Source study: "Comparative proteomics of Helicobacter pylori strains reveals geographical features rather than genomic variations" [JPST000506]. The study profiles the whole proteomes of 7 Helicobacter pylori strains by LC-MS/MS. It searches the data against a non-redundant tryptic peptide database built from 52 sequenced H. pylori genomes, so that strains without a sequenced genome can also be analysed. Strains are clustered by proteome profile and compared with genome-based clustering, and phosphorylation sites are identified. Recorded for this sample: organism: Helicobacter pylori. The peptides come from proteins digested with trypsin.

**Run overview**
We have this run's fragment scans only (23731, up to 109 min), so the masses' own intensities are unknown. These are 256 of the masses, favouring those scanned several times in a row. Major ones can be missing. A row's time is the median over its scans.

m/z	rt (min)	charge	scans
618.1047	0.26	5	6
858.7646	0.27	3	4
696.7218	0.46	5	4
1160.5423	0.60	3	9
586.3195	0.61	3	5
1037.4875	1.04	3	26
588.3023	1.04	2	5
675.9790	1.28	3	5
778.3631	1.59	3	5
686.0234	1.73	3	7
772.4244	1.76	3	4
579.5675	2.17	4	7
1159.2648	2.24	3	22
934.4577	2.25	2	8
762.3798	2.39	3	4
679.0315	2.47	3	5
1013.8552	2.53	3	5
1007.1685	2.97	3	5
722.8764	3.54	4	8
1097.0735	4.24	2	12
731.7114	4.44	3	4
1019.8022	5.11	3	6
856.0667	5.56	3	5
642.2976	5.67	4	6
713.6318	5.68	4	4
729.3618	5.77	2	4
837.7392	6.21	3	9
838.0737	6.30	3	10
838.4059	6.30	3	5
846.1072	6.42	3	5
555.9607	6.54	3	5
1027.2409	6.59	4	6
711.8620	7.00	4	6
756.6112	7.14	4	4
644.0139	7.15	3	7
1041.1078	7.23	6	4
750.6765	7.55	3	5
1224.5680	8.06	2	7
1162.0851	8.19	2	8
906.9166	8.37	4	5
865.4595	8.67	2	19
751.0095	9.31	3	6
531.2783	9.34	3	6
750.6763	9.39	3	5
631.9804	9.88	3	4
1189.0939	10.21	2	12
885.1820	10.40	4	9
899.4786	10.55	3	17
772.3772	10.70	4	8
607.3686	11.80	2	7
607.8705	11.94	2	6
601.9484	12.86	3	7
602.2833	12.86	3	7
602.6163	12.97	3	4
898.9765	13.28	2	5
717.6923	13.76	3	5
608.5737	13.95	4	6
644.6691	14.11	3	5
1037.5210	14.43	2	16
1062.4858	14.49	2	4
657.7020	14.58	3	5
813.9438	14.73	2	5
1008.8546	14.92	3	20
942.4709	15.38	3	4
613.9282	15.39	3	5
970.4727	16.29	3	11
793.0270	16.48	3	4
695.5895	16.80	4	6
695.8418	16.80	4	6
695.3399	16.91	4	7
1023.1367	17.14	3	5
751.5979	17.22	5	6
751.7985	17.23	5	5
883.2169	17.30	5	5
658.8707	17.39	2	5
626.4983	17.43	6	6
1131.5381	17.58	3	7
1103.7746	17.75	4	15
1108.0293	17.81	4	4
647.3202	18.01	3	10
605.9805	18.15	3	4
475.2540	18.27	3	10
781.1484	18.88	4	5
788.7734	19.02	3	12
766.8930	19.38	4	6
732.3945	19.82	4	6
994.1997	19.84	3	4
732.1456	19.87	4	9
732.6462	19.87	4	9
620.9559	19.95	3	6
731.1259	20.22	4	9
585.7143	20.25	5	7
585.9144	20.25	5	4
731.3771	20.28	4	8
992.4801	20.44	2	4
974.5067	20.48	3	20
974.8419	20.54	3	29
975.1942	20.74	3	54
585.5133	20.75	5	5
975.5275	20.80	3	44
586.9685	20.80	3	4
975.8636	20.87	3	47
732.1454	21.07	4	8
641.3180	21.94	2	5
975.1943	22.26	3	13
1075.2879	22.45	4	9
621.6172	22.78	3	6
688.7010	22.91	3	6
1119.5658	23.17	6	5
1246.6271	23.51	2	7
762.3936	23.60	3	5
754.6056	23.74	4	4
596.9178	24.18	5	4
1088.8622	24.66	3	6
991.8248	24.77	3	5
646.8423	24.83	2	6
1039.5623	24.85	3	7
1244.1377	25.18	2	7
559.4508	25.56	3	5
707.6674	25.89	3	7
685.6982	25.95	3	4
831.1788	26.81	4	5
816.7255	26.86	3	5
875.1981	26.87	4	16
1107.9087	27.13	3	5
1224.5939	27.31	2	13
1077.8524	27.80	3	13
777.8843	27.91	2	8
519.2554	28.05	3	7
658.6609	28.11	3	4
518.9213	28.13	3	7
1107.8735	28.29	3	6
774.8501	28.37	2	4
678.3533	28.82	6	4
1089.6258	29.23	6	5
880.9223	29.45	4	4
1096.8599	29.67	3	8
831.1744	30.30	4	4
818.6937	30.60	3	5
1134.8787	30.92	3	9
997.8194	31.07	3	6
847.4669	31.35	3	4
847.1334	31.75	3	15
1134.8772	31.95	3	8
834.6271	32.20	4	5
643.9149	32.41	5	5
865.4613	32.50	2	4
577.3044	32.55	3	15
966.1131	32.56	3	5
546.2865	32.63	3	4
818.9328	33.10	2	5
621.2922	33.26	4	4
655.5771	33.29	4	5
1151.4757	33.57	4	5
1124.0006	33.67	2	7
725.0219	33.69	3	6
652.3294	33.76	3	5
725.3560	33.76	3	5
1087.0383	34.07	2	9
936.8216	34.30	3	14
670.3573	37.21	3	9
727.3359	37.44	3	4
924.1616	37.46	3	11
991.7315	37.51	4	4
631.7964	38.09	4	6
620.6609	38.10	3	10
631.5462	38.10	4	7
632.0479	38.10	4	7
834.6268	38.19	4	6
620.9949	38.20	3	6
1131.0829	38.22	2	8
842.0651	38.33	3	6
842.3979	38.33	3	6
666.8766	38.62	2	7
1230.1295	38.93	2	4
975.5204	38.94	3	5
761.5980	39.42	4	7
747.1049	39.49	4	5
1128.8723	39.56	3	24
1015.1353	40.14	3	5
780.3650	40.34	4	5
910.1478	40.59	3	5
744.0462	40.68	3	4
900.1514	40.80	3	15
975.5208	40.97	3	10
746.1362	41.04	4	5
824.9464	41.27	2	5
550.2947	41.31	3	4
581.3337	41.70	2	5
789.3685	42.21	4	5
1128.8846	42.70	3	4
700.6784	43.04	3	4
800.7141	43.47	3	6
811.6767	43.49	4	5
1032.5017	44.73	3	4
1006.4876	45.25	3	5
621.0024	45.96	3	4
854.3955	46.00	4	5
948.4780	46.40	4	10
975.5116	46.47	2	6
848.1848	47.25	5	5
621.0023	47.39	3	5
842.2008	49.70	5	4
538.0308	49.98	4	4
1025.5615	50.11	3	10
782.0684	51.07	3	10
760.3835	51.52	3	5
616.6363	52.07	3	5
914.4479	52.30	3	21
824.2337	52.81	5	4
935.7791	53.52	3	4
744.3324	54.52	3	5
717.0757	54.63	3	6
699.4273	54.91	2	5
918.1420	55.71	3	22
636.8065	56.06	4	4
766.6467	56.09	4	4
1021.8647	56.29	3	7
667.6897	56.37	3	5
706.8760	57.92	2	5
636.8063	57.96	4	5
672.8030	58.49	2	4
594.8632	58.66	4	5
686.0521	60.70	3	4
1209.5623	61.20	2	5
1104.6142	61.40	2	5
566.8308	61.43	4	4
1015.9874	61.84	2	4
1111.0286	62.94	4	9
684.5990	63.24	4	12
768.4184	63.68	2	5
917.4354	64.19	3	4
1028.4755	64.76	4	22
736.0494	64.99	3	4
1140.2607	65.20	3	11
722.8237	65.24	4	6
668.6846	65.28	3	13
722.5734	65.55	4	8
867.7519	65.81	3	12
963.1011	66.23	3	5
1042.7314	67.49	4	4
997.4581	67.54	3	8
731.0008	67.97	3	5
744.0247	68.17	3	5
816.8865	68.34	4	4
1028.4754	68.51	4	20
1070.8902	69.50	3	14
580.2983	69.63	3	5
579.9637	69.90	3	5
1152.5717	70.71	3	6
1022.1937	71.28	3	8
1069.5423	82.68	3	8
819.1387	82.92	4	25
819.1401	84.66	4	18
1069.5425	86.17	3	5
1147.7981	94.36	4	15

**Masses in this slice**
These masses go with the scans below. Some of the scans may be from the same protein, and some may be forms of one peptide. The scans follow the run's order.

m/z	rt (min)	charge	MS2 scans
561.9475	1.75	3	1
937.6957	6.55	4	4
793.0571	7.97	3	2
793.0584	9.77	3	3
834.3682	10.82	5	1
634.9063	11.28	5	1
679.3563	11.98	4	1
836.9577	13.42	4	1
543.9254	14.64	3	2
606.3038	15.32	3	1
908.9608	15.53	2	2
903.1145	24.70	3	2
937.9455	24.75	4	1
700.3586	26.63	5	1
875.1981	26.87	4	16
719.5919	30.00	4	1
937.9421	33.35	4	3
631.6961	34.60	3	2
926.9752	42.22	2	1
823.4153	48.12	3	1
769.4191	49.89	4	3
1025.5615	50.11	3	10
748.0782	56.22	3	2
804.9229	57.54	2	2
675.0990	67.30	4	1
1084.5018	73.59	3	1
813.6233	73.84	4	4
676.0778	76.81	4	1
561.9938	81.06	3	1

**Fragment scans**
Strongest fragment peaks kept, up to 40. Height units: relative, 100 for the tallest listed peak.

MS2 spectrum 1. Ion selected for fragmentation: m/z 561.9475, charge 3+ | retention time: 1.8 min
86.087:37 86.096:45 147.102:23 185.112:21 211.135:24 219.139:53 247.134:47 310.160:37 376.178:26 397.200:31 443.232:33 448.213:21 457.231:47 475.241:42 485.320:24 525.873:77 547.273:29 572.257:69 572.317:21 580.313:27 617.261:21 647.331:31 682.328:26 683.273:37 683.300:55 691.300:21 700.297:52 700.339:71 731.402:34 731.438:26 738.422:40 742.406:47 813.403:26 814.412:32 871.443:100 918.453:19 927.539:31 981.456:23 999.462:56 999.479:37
Best candidate: unidentified

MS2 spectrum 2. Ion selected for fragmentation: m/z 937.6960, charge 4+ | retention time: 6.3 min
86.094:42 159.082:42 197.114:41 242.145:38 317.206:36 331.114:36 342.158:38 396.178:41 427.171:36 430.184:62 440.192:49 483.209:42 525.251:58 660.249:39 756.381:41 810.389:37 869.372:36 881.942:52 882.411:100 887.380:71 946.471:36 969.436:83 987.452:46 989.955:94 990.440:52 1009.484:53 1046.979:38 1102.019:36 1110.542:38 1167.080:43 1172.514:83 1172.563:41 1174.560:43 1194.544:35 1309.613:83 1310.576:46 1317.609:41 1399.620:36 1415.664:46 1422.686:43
Best candidate: NGSWSQGGLVSENVLQISEGSPVLHYGQAC[+57.0215]FEGLK (prob. 45%) / NGSWSQGGLVSENVLQLSEGSPVLHYGQAC[+57.0215]FEGLK (prob. 45%)
The I/L forms fit the peaks equally well.
Source protein: Branched-chain-amino-acid aminotransferase (DD776_07940, A0A496JA06)
Matched peaks for the first candidate:
  86.094 immonium L/I
  427.171 b4-H2O
  881.942 y16++
  946.471 y17++
  969.436 b10-NH3
  989.955 y18++
  1009.484 y9
  1102.019 y20-NH3++
  1110.542 y20++
  1167.080 y21++
  1172.563 y10
  1309.613 y11
  1415.664 b14
  1422.686 y12

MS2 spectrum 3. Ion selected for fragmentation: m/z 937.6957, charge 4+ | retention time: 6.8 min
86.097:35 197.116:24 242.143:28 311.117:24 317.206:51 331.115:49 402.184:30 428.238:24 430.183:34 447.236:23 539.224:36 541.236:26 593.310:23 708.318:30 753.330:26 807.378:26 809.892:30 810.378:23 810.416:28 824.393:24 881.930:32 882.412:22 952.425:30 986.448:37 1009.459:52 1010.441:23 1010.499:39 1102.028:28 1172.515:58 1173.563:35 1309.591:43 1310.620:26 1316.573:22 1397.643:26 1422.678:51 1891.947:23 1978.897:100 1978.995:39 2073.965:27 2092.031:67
Best candidate: NGSWSQGGLVSENVLQISEGSPVLHYGQAC[+57.0215]FEGLK (prob. 45%) / NGSWSQGGLVSENVLQLSEGSPVLHYGQAC[+57.0215]FEGLK (prob. 45%)
The I/L forms fit the peaks equally well.
Source protein: Branched-chain-amino-acid aminotransferase (DD776_07940, A0A496JA06)
Matched peaks for the first candidate:
  86.097 immonium L/I
  807.378 y7-NH3
  809.892 y14++
  824.393 y7
  881.930 y16++
  986.448 b10
  1009.459 y9
  1102.028 y20-NH3++
  1172.515 y10
  1309.591 y11
  1316.573 b13
  1397.643 b14-H2O
  1422.678 y12
  1978.897 y18
  2073.965 y19-H2O
  2092.031 y19

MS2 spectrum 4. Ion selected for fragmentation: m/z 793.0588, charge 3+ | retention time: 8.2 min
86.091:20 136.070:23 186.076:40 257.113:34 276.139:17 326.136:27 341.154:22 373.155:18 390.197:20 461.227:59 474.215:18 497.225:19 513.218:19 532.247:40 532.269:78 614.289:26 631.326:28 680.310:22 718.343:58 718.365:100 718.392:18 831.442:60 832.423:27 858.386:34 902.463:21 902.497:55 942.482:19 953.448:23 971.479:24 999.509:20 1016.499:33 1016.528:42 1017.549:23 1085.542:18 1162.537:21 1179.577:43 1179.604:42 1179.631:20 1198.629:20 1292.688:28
Best candidate: NAASLSADGALNLYNALSVAANEK (prob. 75%)
Matched peaks:
  390.197 y3
  461.227 y4
  532.269 y5
  718.365 y7
  831.442 y8
  858.386 b10
  902.497 y9
  971.479 b11
  999.509 y10-NH3
  1016.528 y10
  1017.549 y20++
  1085.542 b12
  1179.604 y11
  1198.629 b13
  1292.688 y12

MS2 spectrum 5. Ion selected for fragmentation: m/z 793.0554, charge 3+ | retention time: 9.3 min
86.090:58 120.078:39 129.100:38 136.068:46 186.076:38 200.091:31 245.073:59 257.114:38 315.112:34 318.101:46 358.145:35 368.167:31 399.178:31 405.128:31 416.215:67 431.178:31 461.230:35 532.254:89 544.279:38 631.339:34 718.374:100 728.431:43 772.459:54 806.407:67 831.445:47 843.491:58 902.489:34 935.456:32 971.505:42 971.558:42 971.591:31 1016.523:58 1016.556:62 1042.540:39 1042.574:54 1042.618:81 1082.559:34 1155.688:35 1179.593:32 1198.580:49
Best candidate: NAASLSADGALNLYNALSVAANEK (prob. 40%)
Matched peaks:
  129.100 y1-H2O
  461.230 y4
  544.279 b6
  631.339 y6
  718.374 y7
  831.445 y8
  902.489 y9
  1016.523 y10
  1179.593 y11
  1198.580 b13

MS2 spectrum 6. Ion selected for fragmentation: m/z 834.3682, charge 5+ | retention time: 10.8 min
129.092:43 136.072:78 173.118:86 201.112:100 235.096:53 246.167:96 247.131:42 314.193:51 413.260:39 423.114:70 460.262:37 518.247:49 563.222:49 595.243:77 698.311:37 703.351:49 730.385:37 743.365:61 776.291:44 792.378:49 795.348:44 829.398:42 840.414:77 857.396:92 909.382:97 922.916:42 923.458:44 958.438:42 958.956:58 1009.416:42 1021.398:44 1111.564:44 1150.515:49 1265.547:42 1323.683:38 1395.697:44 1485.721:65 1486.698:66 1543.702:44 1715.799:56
Best candidate: SIIVFFEHHPDYPMMAYSNAC[+57.0215]DFIQDQAHQDVDVK (prob. 60%)
Source protein: a variant or close relative of Cell division protein FtsZ (ftsZ, P56097), if the peptide is right
Matched peaks:
  136.072 immonium Y
  703.351 y6
  743.365 b12++
  829.398 y14++
  840.414 y7
  857.396 b14++
  922.916 b15++
  958.438 b16++
  1265.547 y11-NH3
  1395.697 y12
  1485.721 b12

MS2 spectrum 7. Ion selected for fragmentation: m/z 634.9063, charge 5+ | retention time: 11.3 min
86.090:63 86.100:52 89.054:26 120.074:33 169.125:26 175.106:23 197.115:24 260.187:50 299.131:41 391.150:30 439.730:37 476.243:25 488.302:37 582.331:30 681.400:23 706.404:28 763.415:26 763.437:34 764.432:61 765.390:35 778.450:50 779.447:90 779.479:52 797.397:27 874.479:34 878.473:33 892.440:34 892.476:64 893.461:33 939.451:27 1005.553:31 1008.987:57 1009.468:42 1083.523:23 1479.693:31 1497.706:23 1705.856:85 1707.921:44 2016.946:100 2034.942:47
Best candidate: [+57.0215]-KGVSAHQITTGEAC[+57.0215]HLEASMIEGAFDLLK (prob. 15%) / KGVSAH[+57.0215]QITTGEAC[+57.0215]HLEASMIEGAFDLLK (prob. 15%) / K[+57.0215]GVSAHQITTGEAC[+57.0215]HLEASMIEGAFDLLK (prob. 5%)
These differ only in where the modification sits.
Source protein: Hydrogenase/urease maturation factor HypB (hypB, Q9ZKU8), if the peptide is right
Matched peaks for the first candidate:
  488.302 y4
  706.404 y6
  763.437 y7
  765.390 b7
  878.473 b8
  892.476 y8
  1005.553 y9
  1008.987 b19-H2O++
  1009.468 b19-NH3++
  1479.693 b14-H2O
  1497.706 b14
  2016.946 b19-H2O
  2034.942 b19

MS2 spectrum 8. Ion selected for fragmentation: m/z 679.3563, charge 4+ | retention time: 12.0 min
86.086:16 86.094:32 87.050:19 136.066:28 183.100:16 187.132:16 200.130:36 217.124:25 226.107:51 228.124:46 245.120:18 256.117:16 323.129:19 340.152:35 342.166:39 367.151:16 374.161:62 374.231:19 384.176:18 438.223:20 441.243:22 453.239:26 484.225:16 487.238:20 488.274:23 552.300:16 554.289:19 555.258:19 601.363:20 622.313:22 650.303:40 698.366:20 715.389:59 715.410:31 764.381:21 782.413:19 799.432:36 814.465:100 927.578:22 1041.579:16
Best candidate: QVSSVALNPFELYPQNLVNLNVQK (prob. 90%)
Source protein: a variant or close relative of Phosphoglucosamine mutase (glmM, P25177)
Matched peaks:
  86.094 immonium L/I
  374.231 y3
  441.243 internal NLVN
  488.274 y4
  554.289 b6-H2O
  601.363 y5
  698.366 y6-NH3
  715.389 y12++
  715.410 y6
  782.413 b8-NH3
  799.432 b8
  814.465 y7
  927.578 y8
  1041.579 y9

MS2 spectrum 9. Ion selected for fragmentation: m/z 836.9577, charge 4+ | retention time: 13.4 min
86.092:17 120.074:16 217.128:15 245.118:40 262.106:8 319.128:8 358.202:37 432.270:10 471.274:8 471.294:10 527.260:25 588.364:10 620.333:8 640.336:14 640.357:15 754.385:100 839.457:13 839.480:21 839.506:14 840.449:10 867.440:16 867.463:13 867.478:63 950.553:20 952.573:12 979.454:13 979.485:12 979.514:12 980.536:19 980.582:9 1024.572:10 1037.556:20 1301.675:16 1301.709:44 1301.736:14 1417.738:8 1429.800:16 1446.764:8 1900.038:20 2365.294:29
Best candidate: NRANALNLIGFNFPFIIKPSNAGSSLGVSVVK (prob. 90%)
Source protein: a variant or close relative of D-alanine--D-alanine ligase (ddl, A0AB37V203)
Matched peaks:
  471.294 internal PFII
  527.260 b5
  588.364 y6
  640.357 b6
  754.385 b7
  839.480 a8
  867.478 b8
  950.553 y19++
  952.573 a9
  980.582 b9
  1301.709 y14
  1429.800 y15
  2365.294 y23

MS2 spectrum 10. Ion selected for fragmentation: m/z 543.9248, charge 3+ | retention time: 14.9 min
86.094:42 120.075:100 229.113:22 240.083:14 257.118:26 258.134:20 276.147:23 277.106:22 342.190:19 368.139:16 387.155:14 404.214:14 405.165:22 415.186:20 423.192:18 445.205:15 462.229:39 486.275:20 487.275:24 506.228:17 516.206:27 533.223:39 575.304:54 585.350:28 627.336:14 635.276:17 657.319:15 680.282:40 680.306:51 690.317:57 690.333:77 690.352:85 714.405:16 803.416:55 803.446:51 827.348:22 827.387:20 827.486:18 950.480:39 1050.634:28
Best candidate: FEQQFFIDLWEK (prob. 90%)
Source protein: a variant or close relative of Leucine--tRNA ligase (leuS, P56457)
Matched peaks:
  86.094 immonium L/I
  445.205 y3-NH3
  462.229 y3
  516.206 b4-NH3
  680.306 b5
  690.352 y5
  803.416 y6
  827.387 b6
  950.480 y7

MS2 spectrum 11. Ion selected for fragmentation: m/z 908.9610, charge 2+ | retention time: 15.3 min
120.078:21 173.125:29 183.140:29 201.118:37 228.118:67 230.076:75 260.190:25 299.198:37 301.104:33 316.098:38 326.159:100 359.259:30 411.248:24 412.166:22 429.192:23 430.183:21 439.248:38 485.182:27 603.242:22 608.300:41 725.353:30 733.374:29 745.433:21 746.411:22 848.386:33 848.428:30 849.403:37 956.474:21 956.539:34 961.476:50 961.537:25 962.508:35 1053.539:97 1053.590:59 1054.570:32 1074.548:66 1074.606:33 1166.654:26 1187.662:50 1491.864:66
Best candidate: SLNDAEILLDNMEVLK (prob. 90%)
Source protein: Glucose-6-phosphate isomerase (pgi, Q9ZK49)
Matched peaks:
  173.125 a2
  359.259 y3
  725.353 b7-H2O
  848.428 y7
  1074.606 y9
  1187.662 y10

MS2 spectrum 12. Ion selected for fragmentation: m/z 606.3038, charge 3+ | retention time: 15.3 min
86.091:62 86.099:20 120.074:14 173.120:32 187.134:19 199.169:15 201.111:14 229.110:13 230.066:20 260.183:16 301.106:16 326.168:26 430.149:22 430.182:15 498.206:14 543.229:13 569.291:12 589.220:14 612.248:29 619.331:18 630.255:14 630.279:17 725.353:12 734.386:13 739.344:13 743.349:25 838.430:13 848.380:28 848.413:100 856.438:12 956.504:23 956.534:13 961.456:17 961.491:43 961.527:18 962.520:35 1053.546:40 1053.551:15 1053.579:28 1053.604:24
Best candidate: SLNDAEILLDNMEVLK (prob. 90%)
Source protein: Glucose-6-phosphate isomerase (pgi, Q9ZK49)
Matched peaks:
  86.099 immonium L/I
  430.182 b4
  612.248 b6-H2O
  630.279 b6
  725.353 b7-H2O
  743.349 b7
  838.430 b8-H2O
  848.413 y7
  856.438 b8
  961.491 y8

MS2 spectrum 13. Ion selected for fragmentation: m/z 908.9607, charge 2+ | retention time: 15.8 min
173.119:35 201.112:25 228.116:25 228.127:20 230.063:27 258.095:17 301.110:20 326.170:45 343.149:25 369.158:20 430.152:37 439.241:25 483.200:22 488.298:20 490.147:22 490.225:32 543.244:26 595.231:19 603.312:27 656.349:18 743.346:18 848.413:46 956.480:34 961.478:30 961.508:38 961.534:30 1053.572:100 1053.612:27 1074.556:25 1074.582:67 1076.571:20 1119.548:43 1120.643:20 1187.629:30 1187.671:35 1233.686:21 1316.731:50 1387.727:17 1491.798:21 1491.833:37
Same precursor as scan 11. Recurring here: that scan's y7, y9 and y10.
Best candidate: SLNDAEILLDNMEVLK (prob. 90%)
Source protein: Glucose-6-phosphate isomerase (pgi, Q9ZK49)
Matched peaks:
  301.110 internal NDA
  430.152 internal NDAE
  488.298 y4
  743.346 b7
  848.413 y7
  961.508 y8
  1074.582 y9
  1187.671 y10
  1316.731 y11
  1387.727 y12

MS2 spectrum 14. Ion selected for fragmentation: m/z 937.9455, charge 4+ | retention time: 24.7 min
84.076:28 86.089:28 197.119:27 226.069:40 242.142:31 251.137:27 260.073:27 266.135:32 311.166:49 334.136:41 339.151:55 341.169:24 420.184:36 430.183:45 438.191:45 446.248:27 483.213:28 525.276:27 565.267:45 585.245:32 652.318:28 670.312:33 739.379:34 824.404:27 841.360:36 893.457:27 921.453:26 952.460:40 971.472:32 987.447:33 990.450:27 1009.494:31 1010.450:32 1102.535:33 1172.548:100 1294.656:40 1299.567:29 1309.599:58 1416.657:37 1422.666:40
Best candidate: NGSWSQGGLVSENVLQISEGSPVLHYGQAC[+57.0215]FEGLK as its M+1 isotope (prob. 15%) / N[+0.9840]GSWSQGGLVSENVLQISEGSPVLHYGQAC[+57.0215]FEGLK (prob. 15%) / N[+0.9840]GSWSQGGLVSENVLQLSEGSPVLHYGQAC[+57.0215]FEGLK (prob. 15%)
Source protein: Branched-chain-amino-acid aminotransferase (DD776_07940, A0A496JA06), if the peptide is right
Matched peaks for the first candidate:
  824.404 y7
  921.453 y25+++
  952.460 y8
  1009.494 y9
  1172.548 y10
  1299.567 b13-NH3
  1309.599 y11
  1422.666 y12

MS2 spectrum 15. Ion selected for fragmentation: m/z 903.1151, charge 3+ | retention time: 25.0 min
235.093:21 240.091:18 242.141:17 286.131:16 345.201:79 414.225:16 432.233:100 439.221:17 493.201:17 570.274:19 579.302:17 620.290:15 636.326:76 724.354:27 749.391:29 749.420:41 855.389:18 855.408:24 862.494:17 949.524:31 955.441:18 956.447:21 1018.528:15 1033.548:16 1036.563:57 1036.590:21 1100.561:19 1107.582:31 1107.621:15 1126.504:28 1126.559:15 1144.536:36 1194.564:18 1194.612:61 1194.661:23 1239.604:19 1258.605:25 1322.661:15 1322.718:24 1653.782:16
Best candidate: SPTPPPFMTSTLQQSASSLLGFSPTK (prob. 90%)
Source protein: DNA topoisomerase 1 (topA, Q9ZMV7)
Matched peaks:
  570.274 internal PPPFM
  636.326 y6
  724.354 b7
  749.420 y7
  855.408 b8
  862.494 y8
  949.524 y9
  956.447 b9
  1036.563 y10
  1107.621 y11
  1126.504 b11-H2O
  1144.536 b11
  1239.604 b12-H2O
  1322.718 y13
  1653.782 b16-H2O

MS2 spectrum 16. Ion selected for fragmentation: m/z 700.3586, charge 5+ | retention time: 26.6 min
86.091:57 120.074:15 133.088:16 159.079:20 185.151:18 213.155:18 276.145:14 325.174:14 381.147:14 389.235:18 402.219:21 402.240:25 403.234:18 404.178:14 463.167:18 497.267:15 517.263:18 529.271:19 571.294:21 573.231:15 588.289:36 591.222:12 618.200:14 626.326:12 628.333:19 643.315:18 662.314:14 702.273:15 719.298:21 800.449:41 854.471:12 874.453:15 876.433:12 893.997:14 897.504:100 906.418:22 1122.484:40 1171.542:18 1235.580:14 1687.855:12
Best candidate: IVAGVGMPQVSAIDNC[+57.0215]VEVASKFDIPVIADGGIR (prob. 60%)
Source protein: Inosine-5'-monophosphate dehydrogenase (guaB, P56088), if the peptide is right
Matched peaks:
  213.155 b2
  402.240 y4
  517.263 y5
  628.333 y12-NH3++
  800.449 y8
  897.504 y9
  1235.580 b24-H2O++

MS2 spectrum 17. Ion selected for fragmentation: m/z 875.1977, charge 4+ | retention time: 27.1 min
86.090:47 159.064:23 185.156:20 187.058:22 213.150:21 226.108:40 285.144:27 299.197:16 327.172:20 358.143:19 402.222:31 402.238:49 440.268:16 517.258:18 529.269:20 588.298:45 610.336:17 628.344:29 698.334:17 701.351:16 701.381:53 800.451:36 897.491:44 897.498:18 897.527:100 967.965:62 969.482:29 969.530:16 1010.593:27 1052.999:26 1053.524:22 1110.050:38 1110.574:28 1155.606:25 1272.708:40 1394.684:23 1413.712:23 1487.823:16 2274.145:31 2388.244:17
Best candidate: IVAGVGMPQVSAIDNC[+57.0215]VEVASKFDIPVIADGGIR (prob. 90%)
Source protein: Inosine-5'-monophosphate dehydrogenase (guaB, P56088)
Matched peaks:
  402.238 y4
  588.298 y6
  610.336 b7-H2O
  628.344 b7
  701.381 y7
  800.451 y8
  897.527 y9
  1010.593 y10
  1110.574 b12
  1272.708 y12
  1487.823 y14
  2388.244 y22

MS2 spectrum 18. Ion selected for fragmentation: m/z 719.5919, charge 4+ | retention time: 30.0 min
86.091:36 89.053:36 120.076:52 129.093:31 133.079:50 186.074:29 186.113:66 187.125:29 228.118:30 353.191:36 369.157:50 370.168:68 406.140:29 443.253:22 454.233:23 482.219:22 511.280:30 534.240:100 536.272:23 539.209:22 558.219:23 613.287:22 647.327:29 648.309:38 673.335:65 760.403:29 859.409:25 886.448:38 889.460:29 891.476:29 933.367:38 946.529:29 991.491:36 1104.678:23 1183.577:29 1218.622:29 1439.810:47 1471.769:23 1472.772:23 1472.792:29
Best candidate: no confident match

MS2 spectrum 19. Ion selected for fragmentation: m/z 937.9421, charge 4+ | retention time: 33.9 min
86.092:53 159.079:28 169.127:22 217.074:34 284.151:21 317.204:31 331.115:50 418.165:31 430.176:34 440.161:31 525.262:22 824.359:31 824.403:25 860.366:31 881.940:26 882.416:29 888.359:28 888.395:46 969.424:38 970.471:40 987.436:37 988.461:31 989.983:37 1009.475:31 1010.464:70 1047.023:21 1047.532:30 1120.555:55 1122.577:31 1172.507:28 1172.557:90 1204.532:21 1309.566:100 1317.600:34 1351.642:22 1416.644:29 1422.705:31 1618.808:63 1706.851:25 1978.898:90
Best candidate: N[+0.9840]GSWSQGGLVSENVLQISEGSPVLHYGQAC[+57.0215]FEGLK (prob. 40%) / N[+0.9840]GSWSQGGLVSENVLQLSEGSPVLHYGQAC[+57.0215]FEGLK (prob. 40%)
The I/L forms fit the peaks equally well.
Source protein: Branched-chain-amino-acid aminotransferase (DD776_07940, A0A496JA06), if the peptide is right
Matched peaks for the first candidate:
  824.403 y7
  881.940 y16++
  888.395 b9
  969.424 b10-H2O
  987.436 b10
  989.983 y18++
  1009.475 y9
  1172.557 y10
  1317.600 b13
  1416.644 b14
  1422.705 y12
  1618.808 y14
  1978.898 y18

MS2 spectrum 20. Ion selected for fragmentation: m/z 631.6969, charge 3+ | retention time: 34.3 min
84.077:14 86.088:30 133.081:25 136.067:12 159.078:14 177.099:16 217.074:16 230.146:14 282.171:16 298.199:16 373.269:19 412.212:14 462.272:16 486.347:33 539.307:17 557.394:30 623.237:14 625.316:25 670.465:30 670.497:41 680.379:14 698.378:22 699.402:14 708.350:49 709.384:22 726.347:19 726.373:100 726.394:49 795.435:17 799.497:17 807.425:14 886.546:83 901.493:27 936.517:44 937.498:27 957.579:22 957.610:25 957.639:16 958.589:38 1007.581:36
Best candidate: KYGIYTPIASELALLLK (prob. 90%)
Source protein: Glycerol-3-phosphate dehydrogenase [NAD(P)+] (gpsA, O25614)
Matched peaks:
  462.272 b4
  557.394 y5
  670.497 y6
  726.373 b6
  886.546 y8
  936.517 b8
  957.610 y9

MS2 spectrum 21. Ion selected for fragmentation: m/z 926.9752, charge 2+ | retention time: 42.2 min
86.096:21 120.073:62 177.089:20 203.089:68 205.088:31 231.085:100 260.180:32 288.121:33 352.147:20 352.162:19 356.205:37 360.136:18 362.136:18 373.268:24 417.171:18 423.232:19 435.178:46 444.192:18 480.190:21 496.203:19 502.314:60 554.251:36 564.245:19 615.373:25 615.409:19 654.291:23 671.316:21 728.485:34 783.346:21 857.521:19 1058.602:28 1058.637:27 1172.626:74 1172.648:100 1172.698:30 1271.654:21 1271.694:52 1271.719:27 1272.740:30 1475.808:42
Best candidate: TEFGFVNSNELLEILK (prob. 99%)
Source protein: Glycosyltransferase family 4 protein (HGK51_04875, A0ABD7CDQ9)
Matched peaks:
  86.096 immonium L/I
  352.162 internal FGF
  417.171 b4-H2O
  435.178 b4
  502.314 y4
  564.245 b5-H2O
  615.409 y5
  728.485 y6
  857.521 y7
  1058.602 y9
  1172.648 y10
  1271.719 y11
  1475.808 y13

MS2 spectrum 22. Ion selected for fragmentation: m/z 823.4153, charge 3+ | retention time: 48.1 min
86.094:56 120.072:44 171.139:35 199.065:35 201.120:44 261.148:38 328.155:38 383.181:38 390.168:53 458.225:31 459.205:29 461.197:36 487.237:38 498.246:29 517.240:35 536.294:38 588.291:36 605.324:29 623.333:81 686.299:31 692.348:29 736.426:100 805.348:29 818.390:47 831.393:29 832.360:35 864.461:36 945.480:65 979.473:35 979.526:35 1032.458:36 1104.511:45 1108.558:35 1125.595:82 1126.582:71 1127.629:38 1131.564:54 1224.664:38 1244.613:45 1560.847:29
Best candidate: GELTDTSRDGVLVFNQISEFLK (prob. 30%) / GEITDTSRDGVLVFNQISEFLK (prob. 30%)
The I/L forms fit the peaks equally well.
Source protein: site-specific DNA-methyltransferase (adenine-specific) (EGM89_04340, A0AB74KKR0), if the peptide is right
Matched peaks for the first candidate:
  86.094 immonium L/I
  458.225 internal QISE
  605.324 y5-H2O
  686.299 b7-H2O
  736.426 y6
  1032.458 b10
  1125.595 y9
  1224.664 y10
  1244.613 b12

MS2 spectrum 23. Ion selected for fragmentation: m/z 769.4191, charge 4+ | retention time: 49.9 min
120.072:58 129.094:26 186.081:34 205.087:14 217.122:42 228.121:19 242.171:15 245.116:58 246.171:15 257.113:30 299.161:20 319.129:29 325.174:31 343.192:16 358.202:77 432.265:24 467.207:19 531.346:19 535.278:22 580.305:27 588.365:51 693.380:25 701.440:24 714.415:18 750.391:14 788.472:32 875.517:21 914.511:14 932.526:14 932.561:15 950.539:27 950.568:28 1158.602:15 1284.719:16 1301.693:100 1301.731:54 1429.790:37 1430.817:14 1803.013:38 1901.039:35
Relative to scan 9, this peptide measures about 270.15 Da lighter. Recurring here: scan 9's y6, y14, y15 and y19++.
Best candidate: ANALNLIGFNFPFIIKPSNAGSSLGVSVVK (prob. 90%)
Source protein: a variant or close relative of D-alanine--D-alanine ligase (ddl, A0AB37V203)
Matched peaks:
  343.192 internal GVSV
  531.346 y5
  580.305 b6-NH3
  588.365 y6
  693.380 b7-NH3
  701.440 y7
  788.472 y8
  875.517 y9
  914.511 b9
  932.526 y10
  950.539 y19++
  1158.602 b11-NH3
  1301.693 y14
  1429.790 y15
  1803.013 y18

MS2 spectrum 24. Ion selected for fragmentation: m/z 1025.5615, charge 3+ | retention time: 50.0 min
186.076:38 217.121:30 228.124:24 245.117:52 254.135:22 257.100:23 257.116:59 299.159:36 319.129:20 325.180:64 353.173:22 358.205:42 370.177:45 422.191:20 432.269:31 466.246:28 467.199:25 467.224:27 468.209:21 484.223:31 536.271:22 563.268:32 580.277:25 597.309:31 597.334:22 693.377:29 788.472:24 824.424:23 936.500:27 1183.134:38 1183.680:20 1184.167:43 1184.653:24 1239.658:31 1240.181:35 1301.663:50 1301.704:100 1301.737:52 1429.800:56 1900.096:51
Same neutral mass as scan 23, in a different charge state and at about the same time. Shared peaks include that scan's y8, y14 and y15.
Best candidate: ANALNLIGFNFPFIIKPSNAGSSLGVSVVK (prob. 60%)
Source protein: a variant or close relative of D-alanine--D-alanine ligase (ddl, A0AB37V203), if the peptide is right
Matched peaks:
  466.246 b5-H2O
  467.224 b5-NH3
  597.334 b6
  788.472 y8
  1183.134 y23++
  1301.704 y14
  1429.800 y15
  1900.096 y19

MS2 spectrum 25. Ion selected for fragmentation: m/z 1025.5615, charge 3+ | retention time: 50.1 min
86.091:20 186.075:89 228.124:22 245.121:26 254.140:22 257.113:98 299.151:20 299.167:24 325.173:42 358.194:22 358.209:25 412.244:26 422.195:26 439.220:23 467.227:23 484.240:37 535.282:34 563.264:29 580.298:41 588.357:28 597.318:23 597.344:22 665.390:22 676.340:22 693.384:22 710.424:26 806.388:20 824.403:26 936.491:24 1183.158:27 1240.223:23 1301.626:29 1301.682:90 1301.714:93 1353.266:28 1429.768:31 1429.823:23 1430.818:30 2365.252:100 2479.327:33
Against scan 9, this peptide measures about 270.14 Da lighter. The peaks in common include scan 9's y14 and y15. Shifted by that mass: that scan's b8 to 597.344 (b6 here).
Best candidate: ANALNLIGFNFPFIIKPSNAGSSLGVSVVK (prob. 60%)
Source protein: a variant or close relative of D-alanine--D-alanine ligase (ddl, A0AB37V203), if the peptide is right
Matched peaks:
  467.227 b5-NH3
  597.344 b6
  710.424 b7
  1183.158 y23++
  1301.714 y14
  1353.266 y26++
  1429.823 y15
  1430.818 y15 isotope

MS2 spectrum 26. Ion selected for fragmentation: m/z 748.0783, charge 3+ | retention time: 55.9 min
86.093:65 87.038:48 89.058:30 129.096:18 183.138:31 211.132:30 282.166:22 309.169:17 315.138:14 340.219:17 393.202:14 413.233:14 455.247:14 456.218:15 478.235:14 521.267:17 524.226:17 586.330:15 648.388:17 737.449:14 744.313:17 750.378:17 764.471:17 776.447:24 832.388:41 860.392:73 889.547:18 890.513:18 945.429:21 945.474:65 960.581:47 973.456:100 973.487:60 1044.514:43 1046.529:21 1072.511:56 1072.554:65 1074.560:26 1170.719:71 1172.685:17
Best candidate: WSERDSVLVPLALQQILFK (prob. 90%)
Source protein: 2-amino-4-hydroxy-6-hydroxymethyldihydropteridine pyrophosphokinase (folK, O25680)
Matched peaks:
  478.235 b8-H2O++
  832.388 a7
  860.392 b7
  889.547 y7
  945.474 a8
  960.581 y8
  973.487 b8
  1072.554 b9
  1170.719 y10

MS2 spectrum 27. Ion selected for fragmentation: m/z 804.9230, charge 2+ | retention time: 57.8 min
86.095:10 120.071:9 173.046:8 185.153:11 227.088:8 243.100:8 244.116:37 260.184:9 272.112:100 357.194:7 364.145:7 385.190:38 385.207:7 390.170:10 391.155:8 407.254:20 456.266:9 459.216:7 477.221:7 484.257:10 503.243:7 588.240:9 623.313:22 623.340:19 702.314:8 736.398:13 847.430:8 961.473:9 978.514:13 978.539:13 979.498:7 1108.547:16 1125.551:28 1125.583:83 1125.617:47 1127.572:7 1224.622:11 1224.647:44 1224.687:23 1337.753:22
Best candidate: DGVLVFNQISEFLK (prob. 90%)
Source protein: site-specific DNA-methyltransferase (adenine-specific) (EGM89_04340, A0AB74KKR0)
Matched peaks:
  86.095 immonium L/I
  364.145 internal SEF
  385.207 b4
  623.340 y5
  961.473 y8-NH3
  978.514 y8
  1108.547 y9-NH3
  1125.583 y9
  1224.647 y10
  1337.753 y11

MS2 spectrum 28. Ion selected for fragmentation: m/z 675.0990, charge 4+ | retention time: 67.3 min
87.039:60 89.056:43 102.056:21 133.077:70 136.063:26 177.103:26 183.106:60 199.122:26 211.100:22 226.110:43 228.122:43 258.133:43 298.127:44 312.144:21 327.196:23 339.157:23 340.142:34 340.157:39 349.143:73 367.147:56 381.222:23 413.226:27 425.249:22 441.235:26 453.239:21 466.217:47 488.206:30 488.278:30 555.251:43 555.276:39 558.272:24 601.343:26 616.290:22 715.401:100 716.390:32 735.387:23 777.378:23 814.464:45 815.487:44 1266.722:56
Against scan 8, the neutral mass is about 17.03 Da lighter. The peaks in common include scan 8's y4, y6 and y7.
Best candidate: [-17.0265]-QVSSVALNPFELYPQNLVNLNVQK (prob. 60%)
Source protein: a variant or close relative of Phosphoglucosamine mutase (glmM, P25177), if the peptide is right
Matched peaks:
  466.217 b5-H2O
  488.278 y4
  555.276 b6
  715.401 y6
  814.464 y7
  1266.722 y11

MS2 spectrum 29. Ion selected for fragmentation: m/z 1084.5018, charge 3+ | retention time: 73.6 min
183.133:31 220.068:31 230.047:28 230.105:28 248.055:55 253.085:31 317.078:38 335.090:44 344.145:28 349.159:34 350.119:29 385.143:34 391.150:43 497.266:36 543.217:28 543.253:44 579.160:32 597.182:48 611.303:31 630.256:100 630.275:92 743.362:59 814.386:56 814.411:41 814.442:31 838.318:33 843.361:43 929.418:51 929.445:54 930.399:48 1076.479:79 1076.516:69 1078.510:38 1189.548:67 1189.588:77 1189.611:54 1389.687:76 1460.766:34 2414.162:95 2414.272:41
Best candidate: C[+57.0215]SSFDQIGPITQNVEDASILFDAISGHDSK (prob. 45%) / C[+57.0215]SSFDQIGPITQNVEDASLLFDAISGHDSK (prob. 45%)
The I/L forms fit the peaks equally well.
Source protein: a variant or close relative of Glutamyl-tRNA(Gln) amidotransferase subunit A (gatA, P56114)
Matched peaks for the first candidate:
  344.145 internal VED
  543.253 y5
  630.275 y6
  743.362 y7
  814.411 y8
  929.445 y9
  1076.516 y10
  1078.510 prec-H2O+++
  1189.588 y11
  1389.687 y13
  1460.766 y14
  2414.162 y23

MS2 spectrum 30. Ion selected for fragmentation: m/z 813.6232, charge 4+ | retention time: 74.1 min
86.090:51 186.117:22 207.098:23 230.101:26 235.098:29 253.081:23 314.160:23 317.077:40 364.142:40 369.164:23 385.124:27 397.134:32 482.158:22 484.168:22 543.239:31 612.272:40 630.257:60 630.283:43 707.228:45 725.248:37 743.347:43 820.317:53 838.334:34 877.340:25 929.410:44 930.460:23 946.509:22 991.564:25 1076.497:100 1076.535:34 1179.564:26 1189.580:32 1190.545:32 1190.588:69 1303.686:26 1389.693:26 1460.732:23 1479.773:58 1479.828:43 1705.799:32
Best candidate: C[+57.0215]SSFDQIGPITQNVEDASILFDAISGHDSK (prob. 30%) / C[+57.0215]SSFDQIGPITQNVEDASLLFDAISGHDSK (prob. 30%)
The I/L forms fit the peaks equally well.
Source protein: a variant or close relative of Glutamyl-tRNA(Gln) amidotransferase subunit A (gatA, P56114), if the peptide is right
Matched peaks for the first candidate:
  612.272 y6-H2O
  630.283 y6
  725.248 b6
  838.334 b7
  877.340 b8-H2O
  1076.497 y10
  1189.580 y11
  1389.693 y13
  1460.732 y14

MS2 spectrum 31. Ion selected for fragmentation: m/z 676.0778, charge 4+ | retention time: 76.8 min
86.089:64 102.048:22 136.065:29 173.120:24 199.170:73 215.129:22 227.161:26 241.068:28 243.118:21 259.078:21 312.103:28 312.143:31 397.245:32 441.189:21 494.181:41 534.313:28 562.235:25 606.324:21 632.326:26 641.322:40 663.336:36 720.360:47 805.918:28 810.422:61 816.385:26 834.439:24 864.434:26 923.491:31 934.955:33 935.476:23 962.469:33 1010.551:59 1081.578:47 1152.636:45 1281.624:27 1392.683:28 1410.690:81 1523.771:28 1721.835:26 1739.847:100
Best candidate: LIYTDNLEESLEEAASLFEHHIK (prob. 99%)
Source protein: DNA polymerase III subunit delta (RGC53_05155, A0AAW8XDD6)
Matched peaks:
  534.313 y4
  606.324 b5
  632.326 y11-H2O++
  641.322 y11++
  720.360 b6
  805.918 y14++
  810.422 y6
  934.955 y16++
  962.469 b8
  1010.551 y8
  1081.578 y9
  1152.636 y10
  1392.683 y12-H2O
  1410.690 y12
  1523.771 y13
  1721.835 y15-H2O
  1739.847 y15

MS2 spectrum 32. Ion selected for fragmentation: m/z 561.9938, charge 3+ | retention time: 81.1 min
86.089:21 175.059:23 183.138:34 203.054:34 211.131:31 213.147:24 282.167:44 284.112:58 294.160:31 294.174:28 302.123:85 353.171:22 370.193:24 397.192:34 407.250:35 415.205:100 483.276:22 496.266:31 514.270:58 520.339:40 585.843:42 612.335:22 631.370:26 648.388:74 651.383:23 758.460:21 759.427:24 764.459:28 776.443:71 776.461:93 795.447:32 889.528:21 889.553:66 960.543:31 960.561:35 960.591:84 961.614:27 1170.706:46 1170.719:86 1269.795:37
Relative to scan 26, the neutral mass is about 558.25 Da lighter. Recurring here: scan 26's y7, y8 and y10.
Best candidate: DSVLVPLALQQILFK (prob. 90%)
Source protein: 2-amino-4-hydroxy-6-hydroxymethyldihydropteridine pyrophosphokinase (folK, O25680)
Matched peaks:
  294.174 y2
  496.266 b5-H2O
  520.339 y4
  631.370 y5-NH3
  651.383 internal PLALQQ
  759.427 y6-NH3
  776.461 y6
  795.447 b8
  889.553 y7
  960.591 y8
  1170.719 y10
  1269.795 y11

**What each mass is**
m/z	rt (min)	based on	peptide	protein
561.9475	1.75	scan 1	no label	-
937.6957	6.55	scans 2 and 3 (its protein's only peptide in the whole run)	NGSWSQGGLVSENVLQISEGSPVLHYGQAC[+57.0215]FEGLK (I or L uncertain)	Branched-chain-amino-acid aminotransferase (A0A496JA06) (rests on one peptide)
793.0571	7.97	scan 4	NAASLSADGALNLYNALSVAANEK (uncertain)	-
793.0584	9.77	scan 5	NAASLSADGALNLYNALSVAANEK (only a guess)	-
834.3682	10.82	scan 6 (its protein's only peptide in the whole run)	SIIVFFEHHPDYPMMAYSNAC[+57.0215]DFIQDQAHQDVDVK (uncertain)	a variant or close relative of ftsZ, if the peptide is right (rests on one peptide)
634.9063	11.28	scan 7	[+57.0215]-KGVSAHQITTGEAC[+57.0215]HLEASMIEGAFDLLK (only a guess)	hypB, if the peptide is right
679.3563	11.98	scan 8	QVSSVALNPFELYPQNLVNLNVQK	a variant or close relative of glmM
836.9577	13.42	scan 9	NRANALNLIGFNFPFIIKPSNAGSSLGVSVVK	a variant or close relative of ddl
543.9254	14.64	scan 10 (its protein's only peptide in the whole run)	FEQQFFIDLWEK	a variant or close relative of leuS (rests on one peptide)
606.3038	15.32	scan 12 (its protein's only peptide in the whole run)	SLNDAEILLDNMEVLK	pgi (rests on one peptide)
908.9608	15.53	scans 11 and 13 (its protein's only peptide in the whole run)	SLNDAEILLDNMEVLK	pgi (rests on one peptide)
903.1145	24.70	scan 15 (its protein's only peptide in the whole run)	SPTPPPFMTSTLQQSASSLLGFSPTK	topA (rests on one peptide)
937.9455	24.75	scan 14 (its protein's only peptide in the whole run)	NGSWSQGGLVSENVLQISEGSPVLHYGQAC[+57.0215]FEGLK as its M+1 isotope (only a guess)	Branched-chain-amino-acid aminotransferase (A0A496JA06), if the peptide is right (rests on one peptide)
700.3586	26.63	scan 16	IVAGVGMPQVSAIDNC[+57.0215]VEVASKFDIPVIADGGIR (uncertain)	guaB, if the peptide is right
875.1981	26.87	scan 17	IVAGVGMPQVSAIDNC[+57.0215]VEVASKFDIPVIADGGIR	guaB
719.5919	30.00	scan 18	no label	-
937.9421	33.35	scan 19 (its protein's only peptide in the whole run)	N[+0.9840]GSWSQGGLVSENVLQISEGSPVLHYGQAC[+57.0215]FEGLK (only a guess)	Branched-chain-amino-acid aminotransferase (A0A496JA06), if the peptide is right (rests on one peptide)
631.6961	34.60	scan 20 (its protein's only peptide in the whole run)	KYGIYTPIASELALLLK	gpsA (rests on one peptide)
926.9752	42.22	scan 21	TEFGFVNSNELLEILK	Glycosyltransferase family 4 protein (A0ABD7CDQ9)
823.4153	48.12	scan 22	GELTDTSRDGVLVFNQISEFLK (only a guess)	site-specific DNA-methyltransferase (adenine-specific) (A0AB74KKR0), if the peptide is right
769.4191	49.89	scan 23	ANALNLIGFNFPFIIKPSNAGSSLGVSVVK	a variant or close relative of ddl
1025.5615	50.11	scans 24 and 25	ANALNLIGFNFPFIIKPSNAGSSLGVSVVK (uncertain)	a variant or close relative of ddl, if the peptide is right
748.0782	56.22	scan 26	WSERDSVLVPLALQQILFK	folK
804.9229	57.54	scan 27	DGVLVFNQISEFLK	site-specific DNA-methyltransferase (adenine-specific) (A0AB74KKR0)
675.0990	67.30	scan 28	[-17.0265]-QVSSVALNPFELYPQNLVNLNVQK (uncertain)	a variant or close relative of glmM, if the peptide is right
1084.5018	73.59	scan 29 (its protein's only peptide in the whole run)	C[+57.0215]SSFDQIGPITQNVEDASILFDAISGHDSK (I or L uncertain)	a variant or close relative of gatA (rests on one peptide)
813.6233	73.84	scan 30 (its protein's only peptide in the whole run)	C[+57.0215]SSFDQIGPITQNVEDASILFDAISGHDSK (only a guess)	a variant or close relative of gatA, if the peptide is right (rests on one peptide)
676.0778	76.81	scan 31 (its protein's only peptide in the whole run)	LIYTDNLEESLEEAASLFEHHIK	DNA polymerase III subunit delta (A0AAW8XDD6) (rests on one peptide)
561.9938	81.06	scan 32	DSVLVPLALQQILFK	folK

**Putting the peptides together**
- Scans 9 and 23: 2 peptides of D-alanine--D-alanine ligase (ddl, A0AB37V203) or of its close relatives. Scans 24 and 25 may belong here too.
- Scans 26 and 32: 2 peptides of 2-amino-4-hydroxy-6-hydroxymethyldihydropteridine pyrophosphokinase (folK, O25680). These scans cover residues 141-159 of its 163 residues.